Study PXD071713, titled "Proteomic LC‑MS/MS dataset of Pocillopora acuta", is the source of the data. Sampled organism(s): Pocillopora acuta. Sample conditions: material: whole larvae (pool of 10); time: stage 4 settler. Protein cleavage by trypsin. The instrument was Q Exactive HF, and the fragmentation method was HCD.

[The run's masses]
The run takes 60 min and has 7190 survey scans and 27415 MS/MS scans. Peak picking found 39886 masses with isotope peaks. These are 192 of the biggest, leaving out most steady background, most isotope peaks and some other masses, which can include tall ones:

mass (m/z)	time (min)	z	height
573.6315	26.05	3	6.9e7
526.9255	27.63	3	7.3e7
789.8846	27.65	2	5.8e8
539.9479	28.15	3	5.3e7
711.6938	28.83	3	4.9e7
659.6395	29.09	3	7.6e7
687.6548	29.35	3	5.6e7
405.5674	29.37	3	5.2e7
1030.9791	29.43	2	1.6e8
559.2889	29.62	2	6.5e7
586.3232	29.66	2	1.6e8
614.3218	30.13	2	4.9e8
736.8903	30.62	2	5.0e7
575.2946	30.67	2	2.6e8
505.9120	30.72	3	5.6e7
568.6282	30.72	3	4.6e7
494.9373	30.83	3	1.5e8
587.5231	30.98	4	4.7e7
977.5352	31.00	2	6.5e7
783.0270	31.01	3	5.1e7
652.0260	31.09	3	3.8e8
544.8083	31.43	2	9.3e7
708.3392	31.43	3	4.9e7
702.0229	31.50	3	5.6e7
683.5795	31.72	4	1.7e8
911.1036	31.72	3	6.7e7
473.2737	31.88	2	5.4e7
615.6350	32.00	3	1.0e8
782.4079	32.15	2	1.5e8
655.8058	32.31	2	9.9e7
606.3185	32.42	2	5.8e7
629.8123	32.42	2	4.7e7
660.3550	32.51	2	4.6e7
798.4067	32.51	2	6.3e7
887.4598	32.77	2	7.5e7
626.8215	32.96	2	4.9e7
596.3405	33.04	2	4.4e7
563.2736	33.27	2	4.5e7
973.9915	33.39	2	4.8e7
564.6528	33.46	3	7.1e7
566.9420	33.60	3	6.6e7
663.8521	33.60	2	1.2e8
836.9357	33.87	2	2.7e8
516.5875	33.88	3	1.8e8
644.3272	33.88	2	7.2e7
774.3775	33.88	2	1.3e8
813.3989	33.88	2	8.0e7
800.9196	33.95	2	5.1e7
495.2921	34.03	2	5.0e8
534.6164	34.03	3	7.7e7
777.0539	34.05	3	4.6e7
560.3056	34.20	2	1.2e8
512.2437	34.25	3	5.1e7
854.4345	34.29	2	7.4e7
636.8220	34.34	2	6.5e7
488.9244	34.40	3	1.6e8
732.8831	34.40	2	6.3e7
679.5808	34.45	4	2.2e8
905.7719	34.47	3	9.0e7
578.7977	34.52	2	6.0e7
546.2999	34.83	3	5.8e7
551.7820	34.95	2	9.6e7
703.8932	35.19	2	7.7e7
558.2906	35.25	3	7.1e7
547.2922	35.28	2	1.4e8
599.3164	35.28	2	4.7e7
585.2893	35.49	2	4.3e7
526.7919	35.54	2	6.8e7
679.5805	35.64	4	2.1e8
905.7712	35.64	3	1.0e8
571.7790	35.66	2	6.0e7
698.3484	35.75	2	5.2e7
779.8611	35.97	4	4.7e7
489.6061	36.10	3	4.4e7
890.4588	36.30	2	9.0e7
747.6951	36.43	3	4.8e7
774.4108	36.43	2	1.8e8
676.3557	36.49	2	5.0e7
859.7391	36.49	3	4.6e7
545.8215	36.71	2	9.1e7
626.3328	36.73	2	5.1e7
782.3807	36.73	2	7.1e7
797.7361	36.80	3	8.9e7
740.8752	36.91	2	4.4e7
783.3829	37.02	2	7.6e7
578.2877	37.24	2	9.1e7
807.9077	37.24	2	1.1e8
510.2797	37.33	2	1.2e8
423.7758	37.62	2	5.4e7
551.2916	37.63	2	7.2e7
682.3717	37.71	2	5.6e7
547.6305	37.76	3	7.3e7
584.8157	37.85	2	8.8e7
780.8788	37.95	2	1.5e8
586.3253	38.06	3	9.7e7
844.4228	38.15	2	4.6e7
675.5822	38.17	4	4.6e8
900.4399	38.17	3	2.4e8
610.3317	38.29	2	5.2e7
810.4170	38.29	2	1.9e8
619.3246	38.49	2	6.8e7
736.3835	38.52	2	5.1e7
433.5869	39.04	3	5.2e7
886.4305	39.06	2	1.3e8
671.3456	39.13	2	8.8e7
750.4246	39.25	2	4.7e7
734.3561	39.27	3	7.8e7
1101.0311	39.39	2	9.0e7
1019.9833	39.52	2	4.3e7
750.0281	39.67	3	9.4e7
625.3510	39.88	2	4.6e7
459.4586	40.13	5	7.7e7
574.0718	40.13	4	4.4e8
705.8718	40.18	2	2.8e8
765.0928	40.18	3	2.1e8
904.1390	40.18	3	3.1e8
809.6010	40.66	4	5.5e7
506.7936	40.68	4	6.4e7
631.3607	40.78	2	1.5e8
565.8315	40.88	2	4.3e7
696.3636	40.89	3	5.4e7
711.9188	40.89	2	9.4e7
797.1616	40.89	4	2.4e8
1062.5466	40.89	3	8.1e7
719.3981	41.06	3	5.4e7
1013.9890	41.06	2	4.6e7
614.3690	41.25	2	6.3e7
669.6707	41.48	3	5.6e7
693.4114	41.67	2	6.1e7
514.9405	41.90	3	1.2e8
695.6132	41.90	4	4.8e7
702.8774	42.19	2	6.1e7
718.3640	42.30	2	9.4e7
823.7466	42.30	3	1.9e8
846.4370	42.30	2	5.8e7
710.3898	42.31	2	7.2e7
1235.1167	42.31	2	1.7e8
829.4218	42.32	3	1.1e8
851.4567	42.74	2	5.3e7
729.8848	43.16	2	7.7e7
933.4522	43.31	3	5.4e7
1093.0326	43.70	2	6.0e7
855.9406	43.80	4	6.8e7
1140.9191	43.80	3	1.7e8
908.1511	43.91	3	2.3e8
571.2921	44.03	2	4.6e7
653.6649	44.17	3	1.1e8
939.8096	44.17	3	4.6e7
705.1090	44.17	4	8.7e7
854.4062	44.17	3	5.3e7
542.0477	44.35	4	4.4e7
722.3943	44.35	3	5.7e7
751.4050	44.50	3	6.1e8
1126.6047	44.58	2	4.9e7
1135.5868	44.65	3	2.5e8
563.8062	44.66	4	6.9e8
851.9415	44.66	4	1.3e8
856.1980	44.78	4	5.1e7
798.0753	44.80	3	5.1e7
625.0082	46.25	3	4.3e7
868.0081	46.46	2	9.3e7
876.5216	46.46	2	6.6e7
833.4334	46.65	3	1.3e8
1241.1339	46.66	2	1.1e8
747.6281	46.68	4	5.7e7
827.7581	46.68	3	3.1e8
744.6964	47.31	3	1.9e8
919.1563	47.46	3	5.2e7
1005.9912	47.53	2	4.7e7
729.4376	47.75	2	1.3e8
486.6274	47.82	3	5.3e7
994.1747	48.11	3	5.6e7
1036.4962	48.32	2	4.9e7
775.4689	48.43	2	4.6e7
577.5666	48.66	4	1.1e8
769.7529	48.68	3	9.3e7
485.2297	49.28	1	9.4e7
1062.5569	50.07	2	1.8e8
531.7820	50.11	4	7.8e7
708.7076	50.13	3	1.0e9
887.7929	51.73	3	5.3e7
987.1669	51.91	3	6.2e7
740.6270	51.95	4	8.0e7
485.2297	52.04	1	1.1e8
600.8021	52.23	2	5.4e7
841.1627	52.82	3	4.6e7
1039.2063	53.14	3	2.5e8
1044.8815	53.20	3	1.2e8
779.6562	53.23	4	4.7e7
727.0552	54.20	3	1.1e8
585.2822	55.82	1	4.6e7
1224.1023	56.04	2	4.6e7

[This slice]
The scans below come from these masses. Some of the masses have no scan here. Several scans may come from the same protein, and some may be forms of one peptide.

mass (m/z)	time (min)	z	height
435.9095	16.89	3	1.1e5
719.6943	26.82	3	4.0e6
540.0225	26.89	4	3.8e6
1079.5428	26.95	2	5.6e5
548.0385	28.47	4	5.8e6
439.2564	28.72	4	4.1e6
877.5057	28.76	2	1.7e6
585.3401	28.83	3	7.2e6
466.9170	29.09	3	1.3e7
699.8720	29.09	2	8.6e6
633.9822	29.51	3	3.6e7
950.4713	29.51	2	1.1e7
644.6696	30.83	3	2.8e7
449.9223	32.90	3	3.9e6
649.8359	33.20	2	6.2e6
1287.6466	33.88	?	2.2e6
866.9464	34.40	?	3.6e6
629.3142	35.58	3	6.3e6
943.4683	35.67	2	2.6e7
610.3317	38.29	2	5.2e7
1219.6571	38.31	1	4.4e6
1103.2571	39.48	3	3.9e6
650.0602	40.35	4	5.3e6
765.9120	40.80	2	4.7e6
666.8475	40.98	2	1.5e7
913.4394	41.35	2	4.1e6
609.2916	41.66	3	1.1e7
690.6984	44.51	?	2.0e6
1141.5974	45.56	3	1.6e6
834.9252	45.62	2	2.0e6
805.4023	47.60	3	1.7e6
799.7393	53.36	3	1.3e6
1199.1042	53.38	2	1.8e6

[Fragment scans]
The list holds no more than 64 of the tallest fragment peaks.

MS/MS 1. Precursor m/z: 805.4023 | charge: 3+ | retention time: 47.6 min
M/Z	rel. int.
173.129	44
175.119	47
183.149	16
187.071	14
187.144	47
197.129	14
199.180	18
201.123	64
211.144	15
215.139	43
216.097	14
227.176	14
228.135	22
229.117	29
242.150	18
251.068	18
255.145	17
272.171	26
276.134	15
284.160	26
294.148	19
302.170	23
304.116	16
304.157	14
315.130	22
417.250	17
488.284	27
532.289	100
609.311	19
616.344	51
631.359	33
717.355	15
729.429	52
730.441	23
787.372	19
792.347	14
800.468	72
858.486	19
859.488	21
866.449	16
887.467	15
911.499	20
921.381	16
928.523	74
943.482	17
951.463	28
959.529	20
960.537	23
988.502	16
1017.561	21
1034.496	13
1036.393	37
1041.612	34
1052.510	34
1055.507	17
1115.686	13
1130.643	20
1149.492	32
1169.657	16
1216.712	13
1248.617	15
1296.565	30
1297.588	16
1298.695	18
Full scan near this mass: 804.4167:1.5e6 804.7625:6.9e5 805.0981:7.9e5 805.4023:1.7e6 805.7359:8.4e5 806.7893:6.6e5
Candidate peptides:
1) TLESINLESNFLTGDGIMAIM(ox)K selected as M+1 (0.60)
2) TLESINLESN(deam)FLTGDGIMAIM(ox)K (0.05)
3) TLESIN(deam)LESNFLTGDGIMAIM(ox)K (0.05)
Protein: Tropomodulin (pdam_00003907, A0A3M6U697, Pocillopora damicornis), if the peptide is right
Peak identities (top candidate):
a2: 187.144
b2-H2O: 197.129
b2: 215.139
y2: 294.148
y5: 609.311
y9-CH4SO: 887.467
y9: 951.463
y10-H2O: 1034.496
y10: 1052.510
b11: 1248.617

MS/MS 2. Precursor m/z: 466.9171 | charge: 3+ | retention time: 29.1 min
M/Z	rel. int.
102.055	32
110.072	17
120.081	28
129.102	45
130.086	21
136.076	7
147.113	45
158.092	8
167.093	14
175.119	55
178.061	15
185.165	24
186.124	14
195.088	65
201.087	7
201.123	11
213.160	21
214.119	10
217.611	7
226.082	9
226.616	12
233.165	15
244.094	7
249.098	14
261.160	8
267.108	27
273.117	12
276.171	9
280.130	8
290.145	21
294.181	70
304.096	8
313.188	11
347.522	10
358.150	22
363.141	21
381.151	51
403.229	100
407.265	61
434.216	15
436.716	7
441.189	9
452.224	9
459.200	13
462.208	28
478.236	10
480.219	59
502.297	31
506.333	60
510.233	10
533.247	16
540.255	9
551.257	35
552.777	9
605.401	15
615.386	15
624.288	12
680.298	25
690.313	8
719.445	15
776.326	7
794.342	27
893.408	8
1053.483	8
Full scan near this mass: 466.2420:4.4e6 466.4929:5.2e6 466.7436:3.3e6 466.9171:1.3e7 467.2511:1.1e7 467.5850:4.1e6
Candidate peptides:
1) EHNVAENVVLFK (0.99)
Protein: Protein disulfide-isomerase (PMEA_00017996, A0AAU9X5N8, Pocillopora meandrina)
Peak identities:
a1: 102.055
imm. H: 110.072
imm. F: 120.081
y1-H2O: 129.102
y1-NH3: 130.086
y1: 147.113
int(VL-CO): 185.165
int(NV-CO): 186.124
int(AE): 201.087
int(VL): 213.160
int(NV): 214.119
int(EN-H2O): 226.082
int(LF-CO): 233.165
int(EN): 244.094
b2-H2O: 249.098
int(LF): 261.160
b2: 267.108
y2-H2O: 276.171
y2: 294.181
int(NVV): 313.188
b3-H2O: 363.141
b3: 381.151
y3: 407.265
a4: 452.224
b4-H2O: 462.208
b4: 480.219
y4: 506.333
b5-H2O: 533.247
b5: 551.257
y5: 605.401
b6: 680.298
y6: 719.445
b7-H2O: 776.326
b7: 794.342
b8: 893.408

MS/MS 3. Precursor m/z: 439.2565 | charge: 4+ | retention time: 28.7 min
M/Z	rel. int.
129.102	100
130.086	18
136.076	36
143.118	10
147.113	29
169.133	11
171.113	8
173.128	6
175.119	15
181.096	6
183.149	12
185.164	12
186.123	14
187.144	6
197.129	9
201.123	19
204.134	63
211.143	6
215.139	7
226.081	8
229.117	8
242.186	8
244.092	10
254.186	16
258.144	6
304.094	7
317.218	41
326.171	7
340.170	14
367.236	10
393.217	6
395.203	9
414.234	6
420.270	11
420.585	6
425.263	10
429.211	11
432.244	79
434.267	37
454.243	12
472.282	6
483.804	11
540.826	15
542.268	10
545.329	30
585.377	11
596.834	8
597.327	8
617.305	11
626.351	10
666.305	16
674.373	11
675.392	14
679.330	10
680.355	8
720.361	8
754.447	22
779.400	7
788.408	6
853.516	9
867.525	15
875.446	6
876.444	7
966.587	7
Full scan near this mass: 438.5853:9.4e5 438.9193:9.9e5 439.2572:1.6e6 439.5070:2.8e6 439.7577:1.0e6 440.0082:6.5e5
Candidate peptides:
1) IKKPDLTAVNELDLGK (0.99)
Protein: Tropomodulin (pdam_00003907, A0A3M6U697, Pocillopora damicornis)
Peak identities:
y1-H2O: 129.102
y1-NH3: 130.086
int(AV-CO): 143.118
y1: 147.113
int(AV): 171.113
y2-H2O: 186.123
int(LT-CO): 187.144
int(LT-H2O): 197.129
int(DL-CO): 201.123
y2: 204.134
int(LT): 215.139
int(NE-H2O): 226.081
int(DL): 229.117
b2: 242.186
int(NE): 244.092
y3: 317.218
int(PDL): 326.171
y4-H2O: 414.234
b8-H2O 2+: 425.263
y4: 432.244
b8 2+: 434.267
b9 2+: 483.804
b10 2+: 540.826
y5: 545.329
b11-NH3 2+: 596.834
int(PDLTAV): 597.327
y6: 674.373
y7: 788.408
b8: 867.525
b9: 966.587

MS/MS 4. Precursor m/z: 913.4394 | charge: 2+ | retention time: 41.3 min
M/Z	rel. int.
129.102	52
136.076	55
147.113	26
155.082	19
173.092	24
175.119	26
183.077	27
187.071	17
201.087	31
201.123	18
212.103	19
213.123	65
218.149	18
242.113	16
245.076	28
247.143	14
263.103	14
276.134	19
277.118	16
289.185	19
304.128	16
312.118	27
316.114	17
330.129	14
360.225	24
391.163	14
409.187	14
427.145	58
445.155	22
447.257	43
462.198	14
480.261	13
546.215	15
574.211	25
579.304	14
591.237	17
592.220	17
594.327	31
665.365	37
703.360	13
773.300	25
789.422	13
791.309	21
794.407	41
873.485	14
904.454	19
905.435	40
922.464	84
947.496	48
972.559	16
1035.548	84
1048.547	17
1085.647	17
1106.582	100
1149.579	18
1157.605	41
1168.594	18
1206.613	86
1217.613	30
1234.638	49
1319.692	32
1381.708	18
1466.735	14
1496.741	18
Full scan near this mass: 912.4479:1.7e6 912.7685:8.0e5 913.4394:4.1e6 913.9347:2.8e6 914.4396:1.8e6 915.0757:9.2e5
Candidate peptides:
1) EAEDFQAIQEAFSAAAK (0.90)
Protein: Protein disulfide-isomerase (PMEA_00017996, A0AAU9X5N8, Pocillopora meandrina)
Peak identities:
y1-H2O: 129.102
y1: 147.113
a2: 173.092
b2-H2O: 183.077
b2: 201.087
y2-NH3: 201.123
y2: 218.149
int(ED): 245.076
int(DF): 263.103
int(FQ): 276.134
y3: 289.185
b3-H2O: 312.118
int(AED): 316.114
b3: 330.129
y4: 360.225
int(DFQ): 391.163
b4-H2O: 427.145
b4: 445.155
y5: 447.257
int(DFQA): 462.198
b5-H2O: 574.211
b5: 592.220
y6: 594.327
y7: 665.365
b7-H2O: 773.300
b7: 791.309
y8: 794.407
y9-H2O: 904.454
y9-NH3: 905.435
y9: 922.464
y10: 1035.548
y11: 1106.582
y12-NH3: 1217.613
y12: 1234.638
y13: 1381.708
y14: 1496.741

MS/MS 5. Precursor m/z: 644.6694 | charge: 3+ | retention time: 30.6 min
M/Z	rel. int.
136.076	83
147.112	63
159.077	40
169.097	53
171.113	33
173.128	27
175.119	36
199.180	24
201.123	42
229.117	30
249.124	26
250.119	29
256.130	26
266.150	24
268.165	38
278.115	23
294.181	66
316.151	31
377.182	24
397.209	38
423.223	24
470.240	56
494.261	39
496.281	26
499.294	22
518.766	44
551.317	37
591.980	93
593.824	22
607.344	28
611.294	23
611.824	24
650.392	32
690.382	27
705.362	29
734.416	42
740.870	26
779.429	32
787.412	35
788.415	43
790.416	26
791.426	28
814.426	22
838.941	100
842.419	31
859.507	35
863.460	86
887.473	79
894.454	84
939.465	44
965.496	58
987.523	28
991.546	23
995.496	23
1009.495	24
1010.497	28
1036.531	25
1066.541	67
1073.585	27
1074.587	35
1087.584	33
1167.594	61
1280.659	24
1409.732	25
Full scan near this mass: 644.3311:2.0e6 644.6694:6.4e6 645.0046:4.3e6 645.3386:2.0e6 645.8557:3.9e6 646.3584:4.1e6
Candidate peptides:
1) TGPPAVELTTADEVKEFK (0.99)
Protein: Protein disulfide-isomerase (PMEA_00017996, A0AAU9X5N8, Pocillopora meandrina)
Peak identities:
y1: 147.112
b2: 159.077
b3: 256.130
int(PPA): 266.150
int(PAV): 268.165
y2: 294.181
int(PAVE): 397.209
y3: 423.223
int(PPAVE): 494.261
y4: 551.317
y16 3+: 591.980
int(PPAVEL): 607.344
y5: 650.392
y12 2+: 705.362
y6: 779.429
y14 2+: 790.416
y15 2+: 838.941
y16 2+: 887.473
y7: 894.454
y8: 965.496
y9: 1066.541
y10: 1167.594
y11: 1280.659
y12: 1409.732

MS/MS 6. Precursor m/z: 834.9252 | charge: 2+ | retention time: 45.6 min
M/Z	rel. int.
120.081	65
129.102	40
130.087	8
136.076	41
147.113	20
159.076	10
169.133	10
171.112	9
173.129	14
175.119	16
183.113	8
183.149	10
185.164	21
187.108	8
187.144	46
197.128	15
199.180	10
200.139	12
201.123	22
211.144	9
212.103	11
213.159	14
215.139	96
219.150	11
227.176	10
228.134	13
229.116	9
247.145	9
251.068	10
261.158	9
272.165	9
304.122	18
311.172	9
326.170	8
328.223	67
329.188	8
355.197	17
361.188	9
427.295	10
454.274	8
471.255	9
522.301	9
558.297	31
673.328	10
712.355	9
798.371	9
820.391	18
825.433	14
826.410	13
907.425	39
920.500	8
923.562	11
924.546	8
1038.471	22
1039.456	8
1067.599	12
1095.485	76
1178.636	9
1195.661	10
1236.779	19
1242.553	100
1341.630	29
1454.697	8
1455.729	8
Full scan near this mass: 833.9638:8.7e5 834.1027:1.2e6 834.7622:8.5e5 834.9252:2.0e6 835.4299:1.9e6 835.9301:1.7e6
Candidate peptides:
1) TLLVFGMSFDTQGPR (0.99)
Protein: Tropomodulin (pdam_00003907, A0A3M6U697, Pocillopora damicornis)
Peak identities:
imm. F: 120.081
y1: 175.119
int(LV-CO): 185.164
a2: 187.144
b2-H2O: 197.128
int(LL-CO): 199.180
int(LV): 213.159
b2: 215.139
int(VF-CO): 219.150
int(LL): 227.176
int(VF): 247.145
b3: 328.223
y3: 329.188
b4: 427.295
y5: 558.297
y6: 673.328
y7: 820.391
parent-NH3 2+: 826.410
y8: 907.425
y9: 1038.471
y10: 1095.485
y11: 1242.553
y12: 1341.630
y13: 1454.697

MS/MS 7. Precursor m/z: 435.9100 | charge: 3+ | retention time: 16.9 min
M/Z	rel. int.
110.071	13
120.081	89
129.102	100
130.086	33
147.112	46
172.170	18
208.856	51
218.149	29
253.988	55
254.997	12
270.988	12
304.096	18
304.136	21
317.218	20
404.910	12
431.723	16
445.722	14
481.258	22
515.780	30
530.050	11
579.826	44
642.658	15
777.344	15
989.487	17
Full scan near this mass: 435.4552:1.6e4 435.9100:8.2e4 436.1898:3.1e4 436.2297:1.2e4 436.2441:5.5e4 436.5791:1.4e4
Candidate peptides:
1) FKDRDDIVVAK (0.99)
Protein: Protein disulfide-isomerase (PMEA_00017996, A0AAU9X5N8, Pocillopora meandrina)
Peak identities:
imm. F: 120.081
y1-H2O: 129.102
y1-NH3: 130.086
y1: 147.112
y2: 218.149
y3: 317.218
b7 2+: 445.722
y9 2+: 515.780
y10 2+: 579.826
b6: 777.344

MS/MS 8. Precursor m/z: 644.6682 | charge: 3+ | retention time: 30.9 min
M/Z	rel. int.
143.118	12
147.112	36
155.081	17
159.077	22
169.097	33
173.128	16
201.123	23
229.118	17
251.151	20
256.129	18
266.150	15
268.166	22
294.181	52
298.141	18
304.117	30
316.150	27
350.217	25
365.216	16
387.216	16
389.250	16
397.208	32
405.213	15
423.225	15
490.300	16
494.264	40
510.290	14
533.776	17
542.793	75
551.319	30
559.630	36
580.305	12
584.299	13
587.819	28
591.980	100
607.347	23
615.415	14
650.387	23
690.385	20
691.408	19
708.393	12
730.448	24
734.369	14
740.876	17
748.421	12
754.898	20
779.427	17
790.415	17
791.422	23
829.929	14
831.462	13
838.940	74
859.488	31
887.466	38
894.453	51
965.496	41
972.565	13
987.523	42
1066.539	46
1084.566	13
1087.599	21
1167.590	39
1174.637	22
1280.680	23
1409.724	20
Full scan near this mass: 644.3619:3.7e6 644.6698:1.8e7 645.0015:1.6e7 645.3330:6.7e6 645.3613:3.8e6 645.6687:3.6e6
Same precursor as scan 5 and at about the same time. Shared peaks include scan 5's y9, y10, y11, y12, y14 2+, y15 2+, y16 2+ and y16 3+.
Candidate peptides:
1) TGPPAVELTTADEVKEFK (0.99)
Protein: Protein disulfide-isomerase (PMEA_00017996, A0AAU9X5N8, Pocillopora meandrina)
Peak identities:
y1: 147.112
b2: 159.077
b3: 256.129
int(PPA): 266.150
int(PAV): 268.166
y2: 294.181
int(PPAV): 365.216
int(PAVE): 397.208
y3-H2O: 405.213
y3: 423.225
int(PPAVE): 494.264
int(PAVEL): 510.290
y9 2+: 533.776
y4: 551.319
y15 3+: 559.630
y10 2+: 584.299
y16 3+: 591.980
int(PPAVEL): 607.347
y5: 650.387
y13 2+: 754.898
y6: 779.427
y14 2+: 790.415
y15-H2O 2+: 829.929
y15 2+: 838.940
y16 2+: 887.466
y7: 894.453
y8: 965.496
y9: 1066.539
y10: 1167.590
y11: 1280.680
y12: 1409.724

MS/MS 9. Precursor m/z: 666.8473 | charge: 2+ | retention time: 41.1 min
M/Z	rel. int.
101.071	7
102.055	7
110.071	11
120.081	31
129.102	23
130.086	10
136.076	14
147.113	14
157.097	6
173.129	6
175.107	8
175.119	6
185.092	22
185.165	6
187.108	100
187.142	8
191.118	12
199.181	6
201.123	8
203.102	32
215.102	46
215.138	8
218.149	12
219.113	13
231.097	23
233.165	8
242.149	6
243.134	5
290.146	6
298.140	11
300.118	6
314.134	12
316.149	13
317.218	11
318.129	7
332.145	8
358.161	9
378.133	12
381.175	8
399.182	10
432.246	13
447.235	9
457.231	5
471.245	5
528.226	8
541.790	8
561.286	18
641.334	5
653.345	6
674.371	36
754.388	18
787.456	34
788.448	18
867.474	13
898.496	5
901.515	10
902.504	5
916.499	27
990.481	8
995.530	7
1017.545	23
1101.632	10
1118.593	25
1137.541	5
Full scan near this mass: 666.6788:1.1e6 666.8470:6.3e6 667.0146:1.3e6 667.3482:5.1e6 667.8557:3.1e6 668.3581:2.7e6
Candidate peptides:
1) DVTTEILEDVAK (0.99)
Protein: Tropomodulin (pdam_00003907, A0A3M6U697, Pocillopora damicornis)
Peak identities:
imm. E: 102.055
y1-H2O: 129.102
y1-NH3: 130.086
y1: 147.113
int(TT-CO): 175.107
int(TT-H2O): 185.092
a2: 187.108
y2-NH3: 201.123
int(TT): 203.102
b2: 215.102
int(EI-CO): 215.138
y2: 218.149
int(TE): 231.097
int(EI): 243.134
b3-H2O: 298.140
int(TTE-H2O): 314.134
b3: 316.149
y3: 317.218
int(TTE): 332.145
int(LED): 358.161
y4: 432.246
int(LEDV): 457.231
int(ILED): 471.245
b5-H2O: 528.226
y5: 561.286
y6: 674.371
y7: 787.456
y8: 916.499
y9: 1017.545
y10: 1118.593

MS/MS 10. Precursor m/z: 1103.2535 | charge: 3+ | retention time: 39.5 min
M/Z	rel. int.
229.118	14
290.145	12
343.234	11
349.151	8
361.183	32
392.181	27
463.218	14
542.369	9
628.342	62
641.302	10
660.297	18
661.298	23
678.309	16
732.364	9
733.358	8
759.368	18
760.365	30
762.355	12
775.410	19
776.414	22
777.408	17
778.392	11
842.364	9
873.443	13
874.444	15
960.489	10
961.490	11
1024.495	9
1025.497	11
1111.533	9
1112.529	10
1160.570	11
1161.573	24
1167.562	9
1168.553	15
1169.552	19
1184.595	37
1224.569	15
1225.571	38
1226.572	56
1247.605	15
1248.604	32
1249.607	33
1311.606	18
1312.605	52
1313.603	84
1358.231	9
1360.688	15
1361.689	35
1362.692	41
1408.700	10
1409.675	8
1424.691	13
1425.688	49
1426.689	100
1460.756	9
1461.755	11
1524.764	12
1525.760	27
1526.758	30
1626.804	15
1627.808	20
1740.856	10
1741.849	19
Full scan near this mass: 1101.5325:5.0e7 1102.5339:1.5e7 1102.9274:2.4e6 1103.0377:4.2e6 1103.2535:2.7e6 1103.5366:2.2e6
Candidate peptides:
1) AFVSSVLDGSLKPHLLSQEIPEDWDAKPVK selected as M+2 (0.50)
Protein: Protein disulfide-isomerase (PMEA_00017996, A0AAU9X5N8, Pocillopora meandrina), if the peptide is right
Peak identities:
y3: 343.234
y5: 542.369
y10-NH3: 1167.562
y10: 1184.595
y24 2+: 1358.231
y12-H2O: 1408.700
y12-NH3: 1409.675

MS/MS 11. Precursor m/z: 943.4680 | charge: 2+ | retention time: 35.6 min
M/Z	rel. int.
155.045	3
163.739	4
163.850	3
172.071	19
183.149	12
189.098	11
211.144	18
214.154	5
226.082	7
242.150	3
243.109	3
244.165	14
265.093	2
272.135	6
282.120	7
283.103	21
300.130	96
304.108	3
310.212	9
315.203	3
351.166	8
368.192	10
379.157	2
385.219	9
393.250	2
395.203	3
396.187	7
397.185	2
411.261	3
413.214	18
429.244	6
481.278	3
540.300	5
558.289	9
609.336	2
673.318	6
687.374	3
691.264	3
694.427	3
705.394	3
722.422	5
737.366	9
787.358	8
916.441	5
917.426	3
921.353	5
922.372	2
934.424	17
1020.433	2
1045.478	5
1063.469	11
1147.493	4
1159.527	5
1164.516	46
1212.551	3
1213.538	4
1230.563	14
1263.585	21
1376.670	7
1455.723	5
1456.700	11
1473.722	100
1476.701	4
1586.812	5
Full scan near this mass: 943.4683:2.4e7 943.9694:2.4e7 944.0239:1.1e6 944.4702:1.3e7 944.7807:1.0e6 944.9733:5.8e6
Candidate peptides:
1) GNQLPLVTEFNDENAPK (0.99)
Protein: Protein disulfide-isomerase (PMEA_00017996, A0AAU9X5N8, Pocillopora meandrina)
Peak identities:
b2-NH3: 155.045
b2: 172.071
int(LP-CO): 183.149
int(LP): 211.144
int(QL-CO): 214.154
int(QL): 242.150
int(NQ): 243.109
y2: 244.165
a3: 272.135
b3-H2O: 282.120
b3-NH3: 283.103
b3: 300.130
int(PLV): 310.212
y3: 315.203
a4: 385.219
b4-H2O: 395.203
b4-NH3: 396.187
int(PLVT): 411.261
b4: 413.214
y4: 429.244
int(PLVTE): 540.300
y5: 558.289
y6: 673.318
int(PLVTEF): 687.374
a7: 694.427
b7-NH3: 705.394
b7: 722.422
y13 2+: 737.366
y7: 787.358
y8: 934.424
y9: 1063.469
y10-NH3: 1147.493
y10: 1164.516
y11: 1263.585
y12: 1376.670
y13-H2O: 1455.723
y13-NH3: 1456.700
y13: 1473.722
y14: 1586.812

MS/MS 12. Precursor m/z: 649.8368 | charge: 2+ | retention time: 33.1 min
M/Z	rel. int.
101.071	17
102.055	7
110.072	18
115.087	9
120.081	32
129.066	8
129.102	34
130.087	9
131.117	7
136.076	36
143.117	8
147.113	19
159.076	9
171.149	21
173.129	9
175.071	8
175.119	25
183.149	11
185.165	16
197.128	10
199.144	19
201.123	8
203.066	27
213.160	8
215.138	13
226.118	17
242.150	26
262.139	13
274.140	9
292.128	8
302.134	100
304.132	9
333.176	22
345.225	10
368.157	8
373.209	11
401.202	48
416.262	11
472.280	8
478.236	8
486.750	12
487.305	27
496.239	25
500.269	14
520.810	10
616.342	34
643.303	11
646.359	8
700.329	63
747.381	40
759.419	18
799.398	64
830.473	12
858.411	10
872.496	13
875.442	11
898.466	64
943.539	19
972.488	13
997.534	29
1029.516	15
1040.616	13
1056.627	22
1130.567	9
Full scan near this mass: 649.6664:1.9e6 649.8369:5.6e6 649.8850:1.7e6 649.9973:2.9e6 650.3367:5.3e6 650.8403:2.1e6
Candidate peptides:
1) SDVVVVGFYADK (0.99)
Protein: Protein disulfide-isomerase (PMEA_00017996, A0AAU9X5N8, Pocillopora meandrina)
Peak identities:
imm. F: 120.081
y1-H2O: 129.102
y1-NH3: 130.087
imm. Y: 136.076
y1: 147.113
int(VV-CO): 171.149
a2: 175.071
int(VV): 199.144
b2: 203.066
y2: 262.139
a3: 274.140
b3: 302.134
y3: 333.176
int(GFY): 368.157
a4: 373.209
b4: 401.202
a5: 472.280
y4: 496.239
b5: 500.269
y5: 643.303
y6: 700.329
y7: 799.398
y8: 898.466
y9: 997.534

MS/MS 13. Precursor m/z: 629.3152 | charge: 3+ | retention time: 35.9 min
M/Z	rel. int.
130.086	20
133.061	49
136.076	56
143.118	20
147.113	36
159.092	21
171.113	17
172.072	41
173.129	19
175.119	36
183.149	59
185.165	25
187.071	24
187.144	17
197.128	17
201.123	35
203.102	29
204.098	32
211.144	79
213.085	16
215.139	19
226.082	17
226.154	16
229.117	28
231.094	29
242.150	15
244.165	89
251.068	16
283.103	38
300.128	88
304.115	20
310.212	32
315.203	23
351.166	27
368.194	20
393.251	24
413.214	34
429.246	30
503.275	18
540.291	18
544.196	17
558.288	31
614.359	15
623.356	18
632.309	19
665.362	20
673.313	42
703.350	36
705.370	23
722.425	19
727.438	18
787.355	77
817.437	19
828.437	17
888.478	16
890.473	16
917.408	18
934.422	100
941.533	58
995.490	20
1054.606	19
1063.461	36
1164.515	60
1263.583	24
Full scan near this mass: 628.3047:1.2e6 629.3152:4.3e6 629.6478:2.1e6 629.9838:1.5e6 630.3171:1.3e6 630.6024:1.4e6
Same neutral mass as scan 11, at another charge and at about the same time. Shared peaks include scan 11's y4, y5, y6, y7, y8, y9, y10 and y11.
Candidate peptides:
1) GNQLPLVTEFNDENAPK (0.99)
Protein: Protein disulfide-isomerase (PMEA_00017996, A0AAU9X5N8, Pocillopora meandrina)
Peak identities:
y1-NH3: 130.086
y1: 147.113
b2: 172.072
int(VT-CO): 173.129
int(LP-CO): 183.149
int(VT): 201.123
int(LP): 211.144
y2-H2O: 226.154
int(QL): 242.150
y2: 244.165
b3-NH3: 283.103
b3: 300.128
int(PLV): 310.212
y3: 315.203
b4: 413.214
y4: 429.246
y5: 558.288
b6: 623.356
y6: 673.313
b7: 722.425
y7: 787.355
y8-NH3: 917.408
y8: 934.422
y9: 1063.461
y10: 1164.515
y11: 1263.583

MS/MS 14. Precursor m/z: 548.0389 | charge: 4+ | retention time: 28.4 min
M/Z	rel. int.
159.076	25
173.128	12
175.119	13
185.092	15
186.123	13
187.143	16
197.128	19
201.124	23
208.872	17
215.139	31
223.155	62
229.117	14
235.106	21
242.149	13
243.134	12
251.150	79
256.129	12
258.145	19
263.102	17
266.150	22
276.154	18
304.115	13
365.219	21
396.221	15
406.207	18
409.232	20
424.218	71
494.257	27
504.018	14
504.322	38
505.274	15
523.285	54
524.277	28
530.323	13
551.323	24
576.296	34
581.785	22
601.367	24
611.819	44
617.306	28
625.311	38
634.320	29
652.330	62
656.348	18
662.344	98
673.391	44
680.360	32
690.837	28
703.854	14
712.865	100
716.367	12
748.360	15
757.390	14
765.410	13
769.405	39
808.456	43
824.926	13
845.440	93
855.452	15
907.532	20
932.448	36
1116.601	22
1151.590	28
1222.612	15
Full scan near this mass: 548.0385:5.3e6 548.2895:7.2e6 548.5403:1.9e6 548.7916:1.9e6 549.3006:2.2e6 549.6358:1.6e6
Against scan 5, this peptide measures about 257.14 Da heavier. Recurring here: scan 5's b2 and b3. Moved by the same mass: scan 5's y2 to 551.323 (y4 here), y3 to 680.360 (y5 here), y4 to 808.456 (y6 here), y5 to 907.532 (y7 here), y7 to 1151.590 (y9 here).
Candidate peptides:
1) TGPPAVELTTADEVKEFKEK (0.99)
Protein: Protein disulfide-isomerase (PMEA_00017996, A0AAU9X5N8, Pocillopora meandrina)
Peak identities:
b2: 159.076
int(LT-CO): 187.143
int(LT-H2O): 197.128
int(VE-CO): 201.124
int(LT): 215.139
int(VE): 229.117
int(EL): 243.134
b3: 256.129
y2-H2O: 258.145
int(PPA): 266.150
y2: 276.154
int(PPAV): 365.219
y6-NH3 2+: 396.221
b5-H2O: 406.207
b5: 424.218
int(PPAVE): 494.257
b6-H2O: 505.274
b6: 523.285
y4: 551.323
y9 2+: 576.296
y10 2+: 611.819
b7-H2O: 634.320
b7: 652.330
y11 2+: 662.344
y5: 680.360
y12-H2O 2+: 703.854
y12 2+: 712.865
b8: 765.410
y13 2+: 769.405
y6: 808.456
y14-H2O 2+: 824.926
y7: 907.532
y9: 1151.590
y10: 1222.612

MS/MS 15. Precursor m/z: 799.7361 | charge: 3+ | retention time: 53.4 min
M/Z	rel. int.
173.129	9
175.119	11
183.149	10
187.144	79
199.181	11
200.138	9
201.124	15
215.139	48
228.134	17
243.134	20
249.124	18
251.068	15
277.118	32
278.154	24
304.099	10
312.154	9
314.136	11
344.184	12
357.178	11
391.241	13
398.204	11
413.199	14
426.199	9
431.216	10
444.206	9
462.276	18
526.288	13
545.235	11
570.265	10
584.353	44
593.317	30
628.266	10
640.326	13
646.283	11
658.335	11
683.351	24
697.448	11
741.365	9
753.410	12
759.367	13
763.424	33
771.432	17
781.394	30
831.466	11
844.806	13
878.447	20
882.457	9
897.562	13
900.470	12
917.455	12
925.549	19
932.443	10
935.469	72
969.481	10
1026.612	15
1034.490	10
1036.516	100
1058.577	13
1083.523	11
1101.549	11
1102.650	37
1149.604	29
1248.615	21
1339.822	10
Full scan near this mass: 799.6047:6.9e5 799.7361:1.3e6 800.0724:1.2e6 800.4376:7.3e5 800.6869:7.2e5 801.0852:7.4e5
Candidate peptides:
1) TLESINLESNFLTGDGIMAIMK (0.99)
Protein: Tropomodulin (pdam_00003907, A0A3M6U697, Pocillopora damicornis)
Peak identities:
int(SI-CO): 173.129
a2: 187.144
int(IN-CO): 200.138
int(SI): 201.124
b2: 215.139
int(IN): 228.134
int(LE): 243.134
y2: 278.154
b3: 344.184
int(NLE): 357.178
y3: 391.241
b4-H2O: 413.199
b4: 431.216
y4: 462.276
b5-H2O: 526.288
y5: 593.317
b6-H2O: 640.326
b6: 658.335
b7-H2O: 753.410
y7: 763.424
b7: 771.432
y8: 878.447
b8-H2O: 882.457
b8: 900.470
y9-H2O: 917.455
y9: 935.469
b9-H2O: 969.481
y10: 1036.516
b10-H2O: 1083.523
b10: 1101.549
y11: 1149.604
b11: 1248.615

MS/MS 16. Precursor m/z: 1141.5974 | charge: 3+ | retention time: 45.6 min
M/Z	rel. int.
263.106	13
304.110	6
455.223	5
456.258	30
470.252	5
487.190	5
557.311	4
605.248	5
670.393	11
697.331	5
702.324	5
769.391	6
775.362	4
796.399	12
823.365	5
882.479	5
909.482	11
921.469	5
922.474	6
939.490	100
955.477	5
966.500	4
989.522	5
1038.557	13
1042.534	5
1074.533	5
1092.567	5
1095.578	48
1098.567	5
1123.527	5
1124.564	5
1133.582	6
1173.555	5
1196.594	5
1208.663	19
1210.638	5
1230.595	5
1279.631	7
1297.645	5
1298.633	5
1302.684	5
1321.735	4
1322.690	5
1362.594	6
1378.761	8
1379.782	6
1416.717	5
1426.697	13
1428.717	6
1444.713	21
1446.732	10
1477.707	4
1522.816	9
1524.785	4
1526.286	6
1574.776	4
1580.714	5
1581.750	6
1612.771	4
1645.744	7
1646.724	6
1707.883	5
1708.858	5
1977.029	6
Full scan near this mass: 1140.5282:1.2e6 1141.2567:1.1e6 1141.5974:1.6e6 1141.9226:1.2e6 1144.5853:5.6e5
Candidate peptides: no reliable match

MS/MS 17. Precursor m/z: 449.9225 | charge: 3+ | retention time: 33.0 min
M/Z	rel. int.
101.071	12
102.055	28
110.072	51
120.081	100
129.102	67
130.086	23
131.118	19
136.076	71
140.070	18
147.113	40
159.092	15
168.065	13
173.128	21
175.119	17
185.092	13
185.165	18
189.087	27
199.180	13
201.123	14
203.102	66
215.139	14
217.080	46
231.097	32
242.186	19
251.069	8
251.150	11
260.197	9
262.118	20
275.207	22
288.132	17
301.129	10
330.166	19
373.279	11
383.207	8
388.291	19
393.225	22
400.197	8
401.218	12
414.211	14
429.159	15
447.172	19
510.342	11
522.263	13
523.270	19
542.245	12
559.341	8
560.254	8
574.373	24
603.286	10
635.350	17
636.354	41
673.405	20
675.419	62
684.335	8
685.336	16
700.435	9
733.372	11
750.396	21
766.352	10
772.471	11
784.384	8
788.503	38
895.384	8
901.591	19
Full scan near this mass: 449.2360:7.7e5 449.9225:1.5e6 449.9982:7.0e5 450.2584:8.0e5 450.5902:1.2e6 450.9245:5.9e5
Candidate peptides:
1) TESEIITWLKK (0.99)
Protein: Protein disulfide-isomerase (PMEA_00017996, A0AAU9X5N8, Pocillopora meandrina)
Peak identities:
imm. E: 102.055
y1-H2O: 129.102
y1-NH3: 130.086
y1: 147.113
imm. W: 159.092
a2: 203.102
b2: 231.097
y2: 275.207
int(SEI): 330.166
int(ITW-H2O): 383.207
y3: 388.291
int(ITW): 401.218
b4-H2O: 429.159
b4: 447.172
b5-H2O: 542.245
y9 2+: 559.341
b5: 560.254
y4: 574.373
y5: 675.419
y6: 788.503
y7: 901.591
Probable co-eluting peptide: LQGPHTVYEVYHLLK (4+), giving y2 260.197, y3 373.279, y4 510.342, y5 673.405, y6 772.471

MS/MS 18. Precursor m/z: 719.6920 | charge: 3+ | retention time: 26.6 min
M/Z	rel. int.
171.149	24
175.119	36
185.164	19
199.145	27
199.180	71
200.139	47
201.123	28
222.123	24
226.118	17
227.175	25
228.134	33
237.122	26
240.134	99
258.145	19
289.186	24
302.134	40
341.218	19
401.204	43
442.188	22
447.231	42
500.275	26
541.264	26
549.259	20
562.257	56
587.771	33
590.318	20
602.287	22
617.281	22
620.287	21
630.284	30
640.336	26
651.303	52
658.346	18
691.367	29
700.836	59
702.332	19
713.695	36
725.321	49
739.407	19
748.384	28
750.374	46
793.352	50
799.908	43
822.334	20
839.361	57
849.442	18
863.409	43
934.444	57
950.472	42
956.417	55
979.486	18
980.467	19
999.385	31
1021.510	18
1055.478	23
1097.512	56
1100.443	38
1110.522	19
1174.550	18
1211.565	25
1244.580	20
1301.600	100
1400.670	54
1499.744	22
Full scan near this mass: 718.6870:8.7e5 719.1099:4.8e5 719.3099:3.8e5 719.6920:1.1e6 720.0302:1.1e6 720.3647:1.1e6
Candidate peptides:
1) EKSDVVVVGFYADKESDAAK (0.99)
Protein: Protein disulfide-isomerase (PMEA_00017996, A0AAU9X5N8, Pocillopora meandrina)
Peak identities:
int(VV-CO): 171.149
int(VV): 199.145
y2-H2O: 200.139
y2-NH3: 201.123
y5-H2O 2+: 237.122
b2-H2O: 240.134
b2: 258.145
y3: 289.186
y6-NH3 2+: 302.134
int(SDVV): 401.204
b4-H2O: 442.188
b5-H2O: 541.264
y10 2+: 549.259
y6: 620.287
b6-H2O: 640.336
y12 2+: 651.303
b6: 658.346
y13 2+: 700.836
parent-H2O 3+: 713.695
y7: 748.384
y14 2+: 750.374
y15 2+: 799.908
y16 2+: 849.442
y8: 863.409
y9: 934.444
y18 2+: 950.472
y10: 1097.512
y11: 1244.580
y12: 1301.600
y13: 1400.670
y14: 1499.744

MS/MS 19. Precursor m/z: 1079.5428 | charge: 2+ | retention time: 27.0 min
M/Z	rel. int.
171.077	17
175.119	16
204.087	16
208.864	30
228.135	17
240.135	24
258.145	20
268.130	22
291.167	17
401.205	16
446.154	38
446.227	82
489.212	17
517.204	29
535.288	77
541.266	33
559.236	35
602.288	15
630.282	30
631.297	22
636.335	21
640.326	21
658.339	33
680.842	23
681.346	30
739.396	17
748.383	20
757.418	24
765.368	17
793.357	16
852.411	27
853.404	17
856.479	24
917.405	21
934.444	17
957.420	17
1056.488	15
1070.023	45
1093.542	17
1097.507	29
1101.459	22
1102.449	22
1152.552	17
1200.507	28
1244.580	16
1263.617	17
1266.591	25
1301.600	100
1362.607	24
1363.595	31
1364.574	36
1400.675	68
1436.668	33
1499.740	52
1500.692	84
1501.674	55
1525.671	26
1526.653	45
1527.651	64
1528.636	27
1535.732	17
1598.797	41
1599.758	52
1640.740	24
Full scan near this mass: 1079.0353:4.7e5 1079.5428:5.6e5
Candidate peptides:
1) EKSDVVVVGFYADKESDAAK selected as M+1 (0.90)
Protein: Protein disulfide-isomerase (PMEA_00017996, A0AAU9X5N8, Pocillopora meandrina)
Peak identities:
b2-H2O: 240.135
b2: 258.145
int(SDVV): 401.205
b5-H2O: 541.266
y6-H2O: 602.288
b6-H2O: 640.326
b6: 658.339
b7-H2O: 739.396
y7: 748.383
b7: 757.418
b8: 856.479
y9: 934.444
parent-H2O 2+: 1070.023
y10: 1097.507
y11: 1244.580
y12: 1301.600
y13: 1400.675
y14: 1499.740
y15: 1598.797

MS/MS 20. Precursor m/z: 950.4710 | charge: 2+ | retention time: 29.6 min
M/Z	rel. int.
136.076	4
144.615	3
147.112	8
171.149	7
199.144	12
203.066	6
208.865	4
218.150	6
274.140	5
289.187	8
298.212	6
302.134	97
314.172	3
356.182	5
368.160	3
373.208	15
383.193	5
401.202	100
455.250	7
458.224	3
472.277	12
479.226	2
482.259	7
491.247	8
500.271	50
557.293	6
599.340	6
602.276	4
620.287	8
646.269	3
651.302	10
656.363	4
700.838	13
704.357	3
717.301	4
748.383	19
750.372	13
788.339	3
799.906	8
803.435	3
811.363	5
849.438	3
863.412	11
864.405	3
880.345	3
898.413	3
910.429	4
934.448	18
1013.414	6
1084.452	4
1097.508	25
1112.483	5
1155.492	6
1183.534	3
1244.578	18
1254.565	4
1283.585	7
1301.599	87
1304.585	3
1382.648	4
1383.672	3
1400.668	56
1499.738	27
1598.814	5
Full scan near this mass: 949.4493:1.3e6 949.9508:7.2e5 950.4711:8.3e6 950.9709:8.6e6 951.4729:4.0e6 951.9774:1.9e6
Relative to scan 18, the neutral mass is about 257.13 Da lighter. Recurring here: scan 18's y12, y12 2+, y13, y13 2+, y14, y14 2+, y15 2+ and y16 2+.
Candidate peptides:
1) SDVVVVGFYADKESDAAK (0.99)
Protein: Protein disulfide-isomerase (PMEA_00017996, A0AAU9X5N8, Pocillopora meandrina)
Peak identities:
imm. Y: 136.076
y1: 147.112
int(VV-CO): 171.149
int(VV): 199.144
b2: 203.066
y2: 218.150
a3: 274.140
y3: 289.187
int(VVV): 298.212
b3: 302.134
int(DVV): 314.172
int(GFY): 368.160
a4: 373.208
b4-H2O: 383.193
b4: 401.202
a5: 472.277
b5-H2O: 482.259
y5: 491.247
b5: 500.271
b6: 599.340
y6-H2O: 602.276
y6: 620.287
y12 2+: 651.302
b7: 656.363
y13 2+: 700.838
y7: 748.383
y14 2+: 750.372
y15 2+: 799.906
b8: 803.435
y16 2+: 849.438
y8: 863.412
y9: 934.448
y10: 1097.508
y11: 1244.578
y12-H2O: 1283.585
y12: 1301.599
y13-H2O: 1382.648
y13: 1400.668
y14: 1499.738
y15: 1598.814

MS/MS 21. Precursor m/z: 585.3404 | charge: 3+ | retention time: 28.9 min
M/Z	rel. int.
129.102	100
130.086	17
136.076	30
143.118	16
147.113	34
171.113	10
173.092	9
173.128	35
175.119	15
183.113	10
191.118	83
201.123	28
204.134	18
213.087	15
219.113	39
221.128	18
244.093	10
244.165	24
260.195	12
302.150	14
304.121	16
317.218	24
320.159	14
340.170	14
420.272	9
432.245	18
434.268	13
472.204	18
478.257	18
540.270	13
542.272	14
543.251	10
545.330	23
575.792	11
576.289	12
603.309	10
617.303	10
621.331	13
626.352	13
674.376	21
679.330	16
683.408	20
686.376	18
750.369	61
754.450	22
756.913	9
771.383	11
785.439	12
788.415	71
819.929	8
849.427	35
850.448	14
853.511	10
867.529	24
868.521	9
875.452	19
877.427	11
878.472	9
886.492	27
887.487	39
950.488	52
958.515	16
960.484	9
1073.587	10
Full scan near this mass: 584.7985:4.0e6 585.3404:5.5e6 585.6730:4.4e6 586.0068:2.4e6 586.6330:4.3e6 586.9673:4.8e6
Same neutral mass as scan 3, in a different charge state and at about the same time. Recurring here: that scan's b8 2+, y1, y2, y3, y4, y5, y6 and y7.
Candidate peptides:
1) IKKPDLTAVNELDLGK (0.98)
Protein: Tropomodulin (pdam_00003907, A0A3M6U697, Pocillopora damicornis)
Peak identities:
y1-H2O: 129.102
y1-NH3: 130.086
y1: 147.113
y2: 204.134
y3: 317.218
y4: 432.245
b8 2+: 434.268
int(NELD): 472.204
y5: 545.330
y6: 674.376
y14 2+: 756.913
y7-NH3: 771.383
y7: 788.415
b8: 867.529
y8: 887.487
y9: 958.515

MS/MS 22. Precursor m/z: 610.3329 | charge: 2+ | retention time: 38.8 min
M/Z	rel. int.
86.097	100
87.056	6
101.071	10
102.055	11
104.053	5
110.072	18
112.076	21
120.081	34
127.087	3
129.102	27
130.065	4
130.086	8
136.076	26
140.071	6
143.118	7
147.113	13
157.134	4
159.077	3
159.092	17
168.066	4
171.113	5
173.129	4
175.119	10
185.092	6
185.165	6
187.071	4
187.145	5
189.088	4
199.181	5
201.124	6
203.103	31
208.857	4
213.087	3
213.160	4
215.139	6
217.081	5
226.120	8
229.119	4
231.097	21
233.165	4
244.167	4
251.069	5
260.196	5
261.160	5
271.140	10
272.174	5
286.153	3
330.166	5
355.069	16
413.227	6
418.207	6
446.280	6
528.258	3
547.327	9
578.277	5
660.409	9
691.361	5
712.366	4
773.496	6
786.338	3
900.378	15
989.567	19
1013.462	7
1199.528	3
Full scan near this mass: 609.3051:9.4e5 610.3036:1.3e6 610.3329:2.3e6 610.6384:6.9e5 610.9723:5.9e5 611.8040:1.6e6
Compared with scan 17, this peptide measures about 128.09 Da lighter. Shared peaks include that scan's b2 and y1. Shifted by that mass: that scan's y3 to 260.196 (y2 here), y4 to 446.280 (y3 here), y5 to 547.327 (y4 here), y6 to 660.409 (y5 here), y7 to 773.496 (y6 here).
Candidate peptides:
1) TESEIITWLK (0.99)
Protein: Protein disulfide-isomerase (PMEA_00017996, A0AAU9X5N8, Pocillopora meandrina)
Peak identities:
imm. L/I: 86.097
imm. E: 102.055
y1-H2O: 129.102
y1-NH3: 130.086
y1: 147.113
imm. W: 159.092
a2: 203.103
b2-H2O: 213.087
b2: 231.097
y2: 260.196
int(SEI): 330.166
y3: 446.280
y4: 547.327
y5: 660.409
y6: 773.496
y8: 989.567

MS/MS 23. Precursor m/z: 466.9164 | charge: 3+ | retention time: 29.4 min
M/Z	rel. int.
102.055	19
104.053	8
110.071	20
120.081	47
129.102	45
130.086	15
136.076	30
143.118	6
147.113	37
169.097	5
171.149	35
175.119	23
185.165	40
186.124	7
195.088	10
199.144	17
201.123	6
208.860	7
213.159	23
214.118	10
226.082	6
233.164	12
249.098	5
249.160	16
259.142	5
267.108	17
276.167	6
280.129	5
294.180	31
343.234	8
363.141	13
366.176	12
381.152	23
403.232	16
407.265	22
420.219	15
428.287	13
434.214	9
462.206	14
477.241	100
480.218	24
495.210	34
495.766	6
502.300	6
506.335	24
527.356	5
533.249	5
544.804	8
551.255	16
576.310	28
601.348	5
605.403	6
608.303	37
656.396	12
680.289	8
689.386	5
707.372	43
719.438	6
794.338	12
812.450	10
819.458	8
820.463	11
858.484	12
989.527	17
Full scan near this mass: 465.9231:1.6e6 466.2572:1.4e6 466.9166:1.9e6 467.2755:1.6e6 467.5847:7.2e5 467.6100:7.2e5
Same precursor as scan 2 and at about the same time. Recurring here: scan 2's b6, b7, y1, y2, y3, y4, y5 and y6.
Candidate peptides:
1) EHNVAENVVLFK (0.99)
Protein: Protein disulfide-isomerase (PMEA_00017996, A0AAU9X5N8, Pocillopora meandrina)
Peak identities:
a1: 102.055
imm. H: 110.071
imm. F: 120.081
y1-H2O: 129.102
y1-NH3: 130.086
y1: 147.113
b2-H2O: 249.098
b2: 267.108
y2: 294.180
b3-H2O: 363.141
b3: 381.152
y3: 407.265
b4-H2O: 462.206
b4: 480.218
y4: 506.335
b5-H2O: 533.249
b5: 551.255
y5: 605.403
b6: 680.289
y6: 719.438
b7: 794.338
Probable co-eluting peptide: DIHEIVLVGGSTR (3+), giving y1 175.119, y2 276.167, b3 366.176, y4 420.219, y5 477.241, y6 576.310, b5 608.303, b6 707.372

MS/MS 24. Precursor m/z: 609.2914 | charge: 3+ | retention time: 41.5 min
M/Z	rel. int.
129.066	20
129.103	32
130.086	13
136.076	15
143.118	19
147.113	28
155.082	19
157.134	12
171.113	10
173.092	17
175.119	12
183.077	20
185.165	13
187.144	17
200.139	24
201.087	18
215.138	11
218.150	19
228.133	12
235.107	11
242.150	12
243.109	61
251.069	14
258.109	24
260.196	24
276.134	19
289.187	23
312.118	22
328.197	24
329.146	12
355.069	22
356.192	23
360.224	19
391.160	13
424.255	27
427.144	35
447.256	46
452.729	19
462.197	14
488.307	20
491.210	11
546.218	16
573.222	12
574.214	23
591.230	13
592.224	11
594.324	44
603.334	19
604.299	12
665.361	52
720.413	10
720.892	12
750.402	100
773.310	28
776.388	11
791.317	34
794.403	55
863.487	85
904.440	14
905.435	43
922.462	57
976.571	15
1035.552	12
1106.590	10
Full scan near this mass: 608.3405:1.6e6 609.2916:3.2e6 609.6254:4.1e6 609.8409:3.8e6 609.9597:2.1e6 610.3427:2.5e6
The same neutral mass as scan 4, in a different charge state and at about the same time. Recurring here: scan 4's y4, y5, y6, y7, y8, y9, y10 and y11.
Candidate peptides:
1) EAEDFQAIQEAFSAAAK (0.99)
Protein: Protein disulfide-isomerase (PMEA_00017996, A0AAU9X5N8, Pocillopora meandrina)
Peak identities:
y1-H2O: 129.103
y1-NH3: 130.086
y1: 147.113
a2: 173.092
b2-H2O: 183.077
y2-H2O: 200.139
b2: 201.087
y2: 218.150
int(FS): 235.107
int(IQ): 242.150
int(QE): 258.109
int(FQ): 276.134
y3: 289.187
b3-H2O: 312.118
int(QEA): 329.146
y4: 360.224
int(DFQ): 391.160
b4-H2O: 427.144
y5: 447.256
y9-H2O 2+: 452.729
int(DFQA): 462.197
b5-H2O: 574.214
b5: 592.224
y6: 594.324
y7: 665.361
b7-H2O: 773.310
y8-H2O: 776.388
b7: 791.317
y8: 794.403
y9-NH3: 905.435
y9: 922.462
y10: 1035.552
y11: 1106.590

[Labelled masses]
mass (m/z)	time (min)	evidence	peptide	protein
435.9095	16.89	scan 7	FKDRDDIVVAK	Protein disulfide-isomerase (A0AAU9X5N8)
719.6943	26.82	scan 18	EKSDVVVVGFYADKESDAAK	Protein disulfide-isomerase (A0AAU9X5N8)
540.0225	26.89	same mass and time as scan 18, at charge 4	EKSDVVVVGFYADKESDAAK	Protein disulfide-isomerase (A0AAU9X5N8)
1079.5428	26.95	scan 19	EKSDVVVVGFYADKESDAAK selected as M+1	Protein disulfide-isomerase (A0AAU9X5N8)
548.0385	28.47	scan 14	TGPPAVELTTADEVKEFKEK	Protein disulfide-isomerase (A0AAU9X5N8)
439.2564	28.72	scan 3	IKKPDLTAVNELDLGK	Tropomodulin (A0A3M6U697)
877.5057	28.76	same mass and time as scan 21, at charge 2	IKKPDLTAVNELDLGK	Tropomodulin (A0A3M6U697)
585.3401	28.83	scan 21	IKKPDLTAVNELDLGK	Tropomodulin (A0A3M6U697)
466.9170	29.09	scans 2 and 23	EHNVAENVVLFK	Protein disulfide-isomerase (A0AAU9X5N8)
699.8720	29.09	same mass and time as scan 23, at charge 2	EHNVAENVVLFK	Protein disulfide-isomerase (A0AAU9X5N8)
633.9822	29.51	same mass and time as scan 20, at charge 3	SDVVVVGFYADKESDAAK	Protein disulfide-isomerase (A0AAU9X5N8)
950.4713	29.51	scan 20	SDVVVVGFYADKESDAAK	Protein disulfide-isomerase (A0AAU9X5N8)
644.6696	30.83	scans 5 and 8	TGPPAVELTTADEVKEFK	Protein disulfide-isomerase (A0AAU9X5N8)
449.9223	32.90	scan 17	TESEIITWLKK	Protein disulfide-isomerase (A0AAU9X5N8)
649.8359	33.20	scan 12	SDVVVVGFYADK	Protein disulfide-isomerase (A0AAU9X5N8)
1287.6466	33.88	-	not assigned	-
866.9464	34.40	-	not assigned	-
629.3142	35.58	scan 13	GNQLPLVTEFNDENAPK	Protein disulfide-isomerase (A0AAU9X5N8)
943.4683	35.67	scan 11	GNQLPLVTEFNDENAPK	Protein disulfide-isomerase (A0AAU9X5N8)
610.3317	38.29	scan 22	TESEIITWLK	Protein disulfide-isomerase (A0AAU9X5N8)
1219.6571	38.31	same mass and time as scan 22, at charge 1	TESEIITWLK	Protein disulfide-isomerase (A0AAU9X5N8)
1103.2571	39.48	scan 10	AFVSSVLDGSLKPHLLSQEIPEDWDAKPVK selected as M+2 (only a guess)	Protein disulfide-isomerase (A0AAU9X5N8), if the peptide is right
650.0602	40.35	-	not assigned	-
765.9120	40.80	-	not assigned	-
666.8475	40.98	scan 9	DVTTEILEDVAK	Tropomodulin (A0A3M6U697)
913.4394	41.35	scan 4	EAEDFQAIQEAFSAAAK	Protein disulfide-isomerase (A0AAU9X5N8)
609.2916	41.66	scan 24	EAEDFQAIQEAFSAAAK	Protein disulfide-isomerase (A0AAU9X5N8)
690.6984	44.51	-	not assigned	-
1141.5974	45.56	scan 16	not assigned	-
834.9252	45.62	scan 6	TLLVFGMSFDTQGPR	Tropomodulin (A0A3M6U697)
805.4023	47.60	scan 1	TLESINLESNFLTGDGIMAIM(ox)K selected as M+1 (uncertain)	Tropomodulin (A0A3M6U697), if the peptide is right
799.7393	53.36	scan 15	TLESINLESNFLTGDGIMAIMK	Tropomodulin (A0A3M6U697)
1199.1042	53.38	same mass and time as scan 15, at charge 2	TLESINLESNFLTGDGIMAIMK	Tropomodulin (A0A3M6U697)

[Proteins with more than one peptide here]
- Scans 2, 4, 5, 7, 8, 11, 12, 13, 14, 17, 18, 19, 20, 22, 23 and 24: 11 peptides of Protein disulfide-isomerase (PMEA_00017996, A0AAU9X5N8, Pocillopora meandrina). These scans cover residues 118-128, 130-167, 192-203, 227-243, 260-276 and 411-421 of its 520 residues. Scan 10 may belong here too.
- Scans 3, 6, 9, 15 and 21: 4 peptides of Tropomodulin (pdam_00003907, A0A3M6U697, Pocillopora damicornis). These scans cover residues 192-207, 229-240, 275-296 and 333-347 of its 398 residues. Scan 1 may belong here too.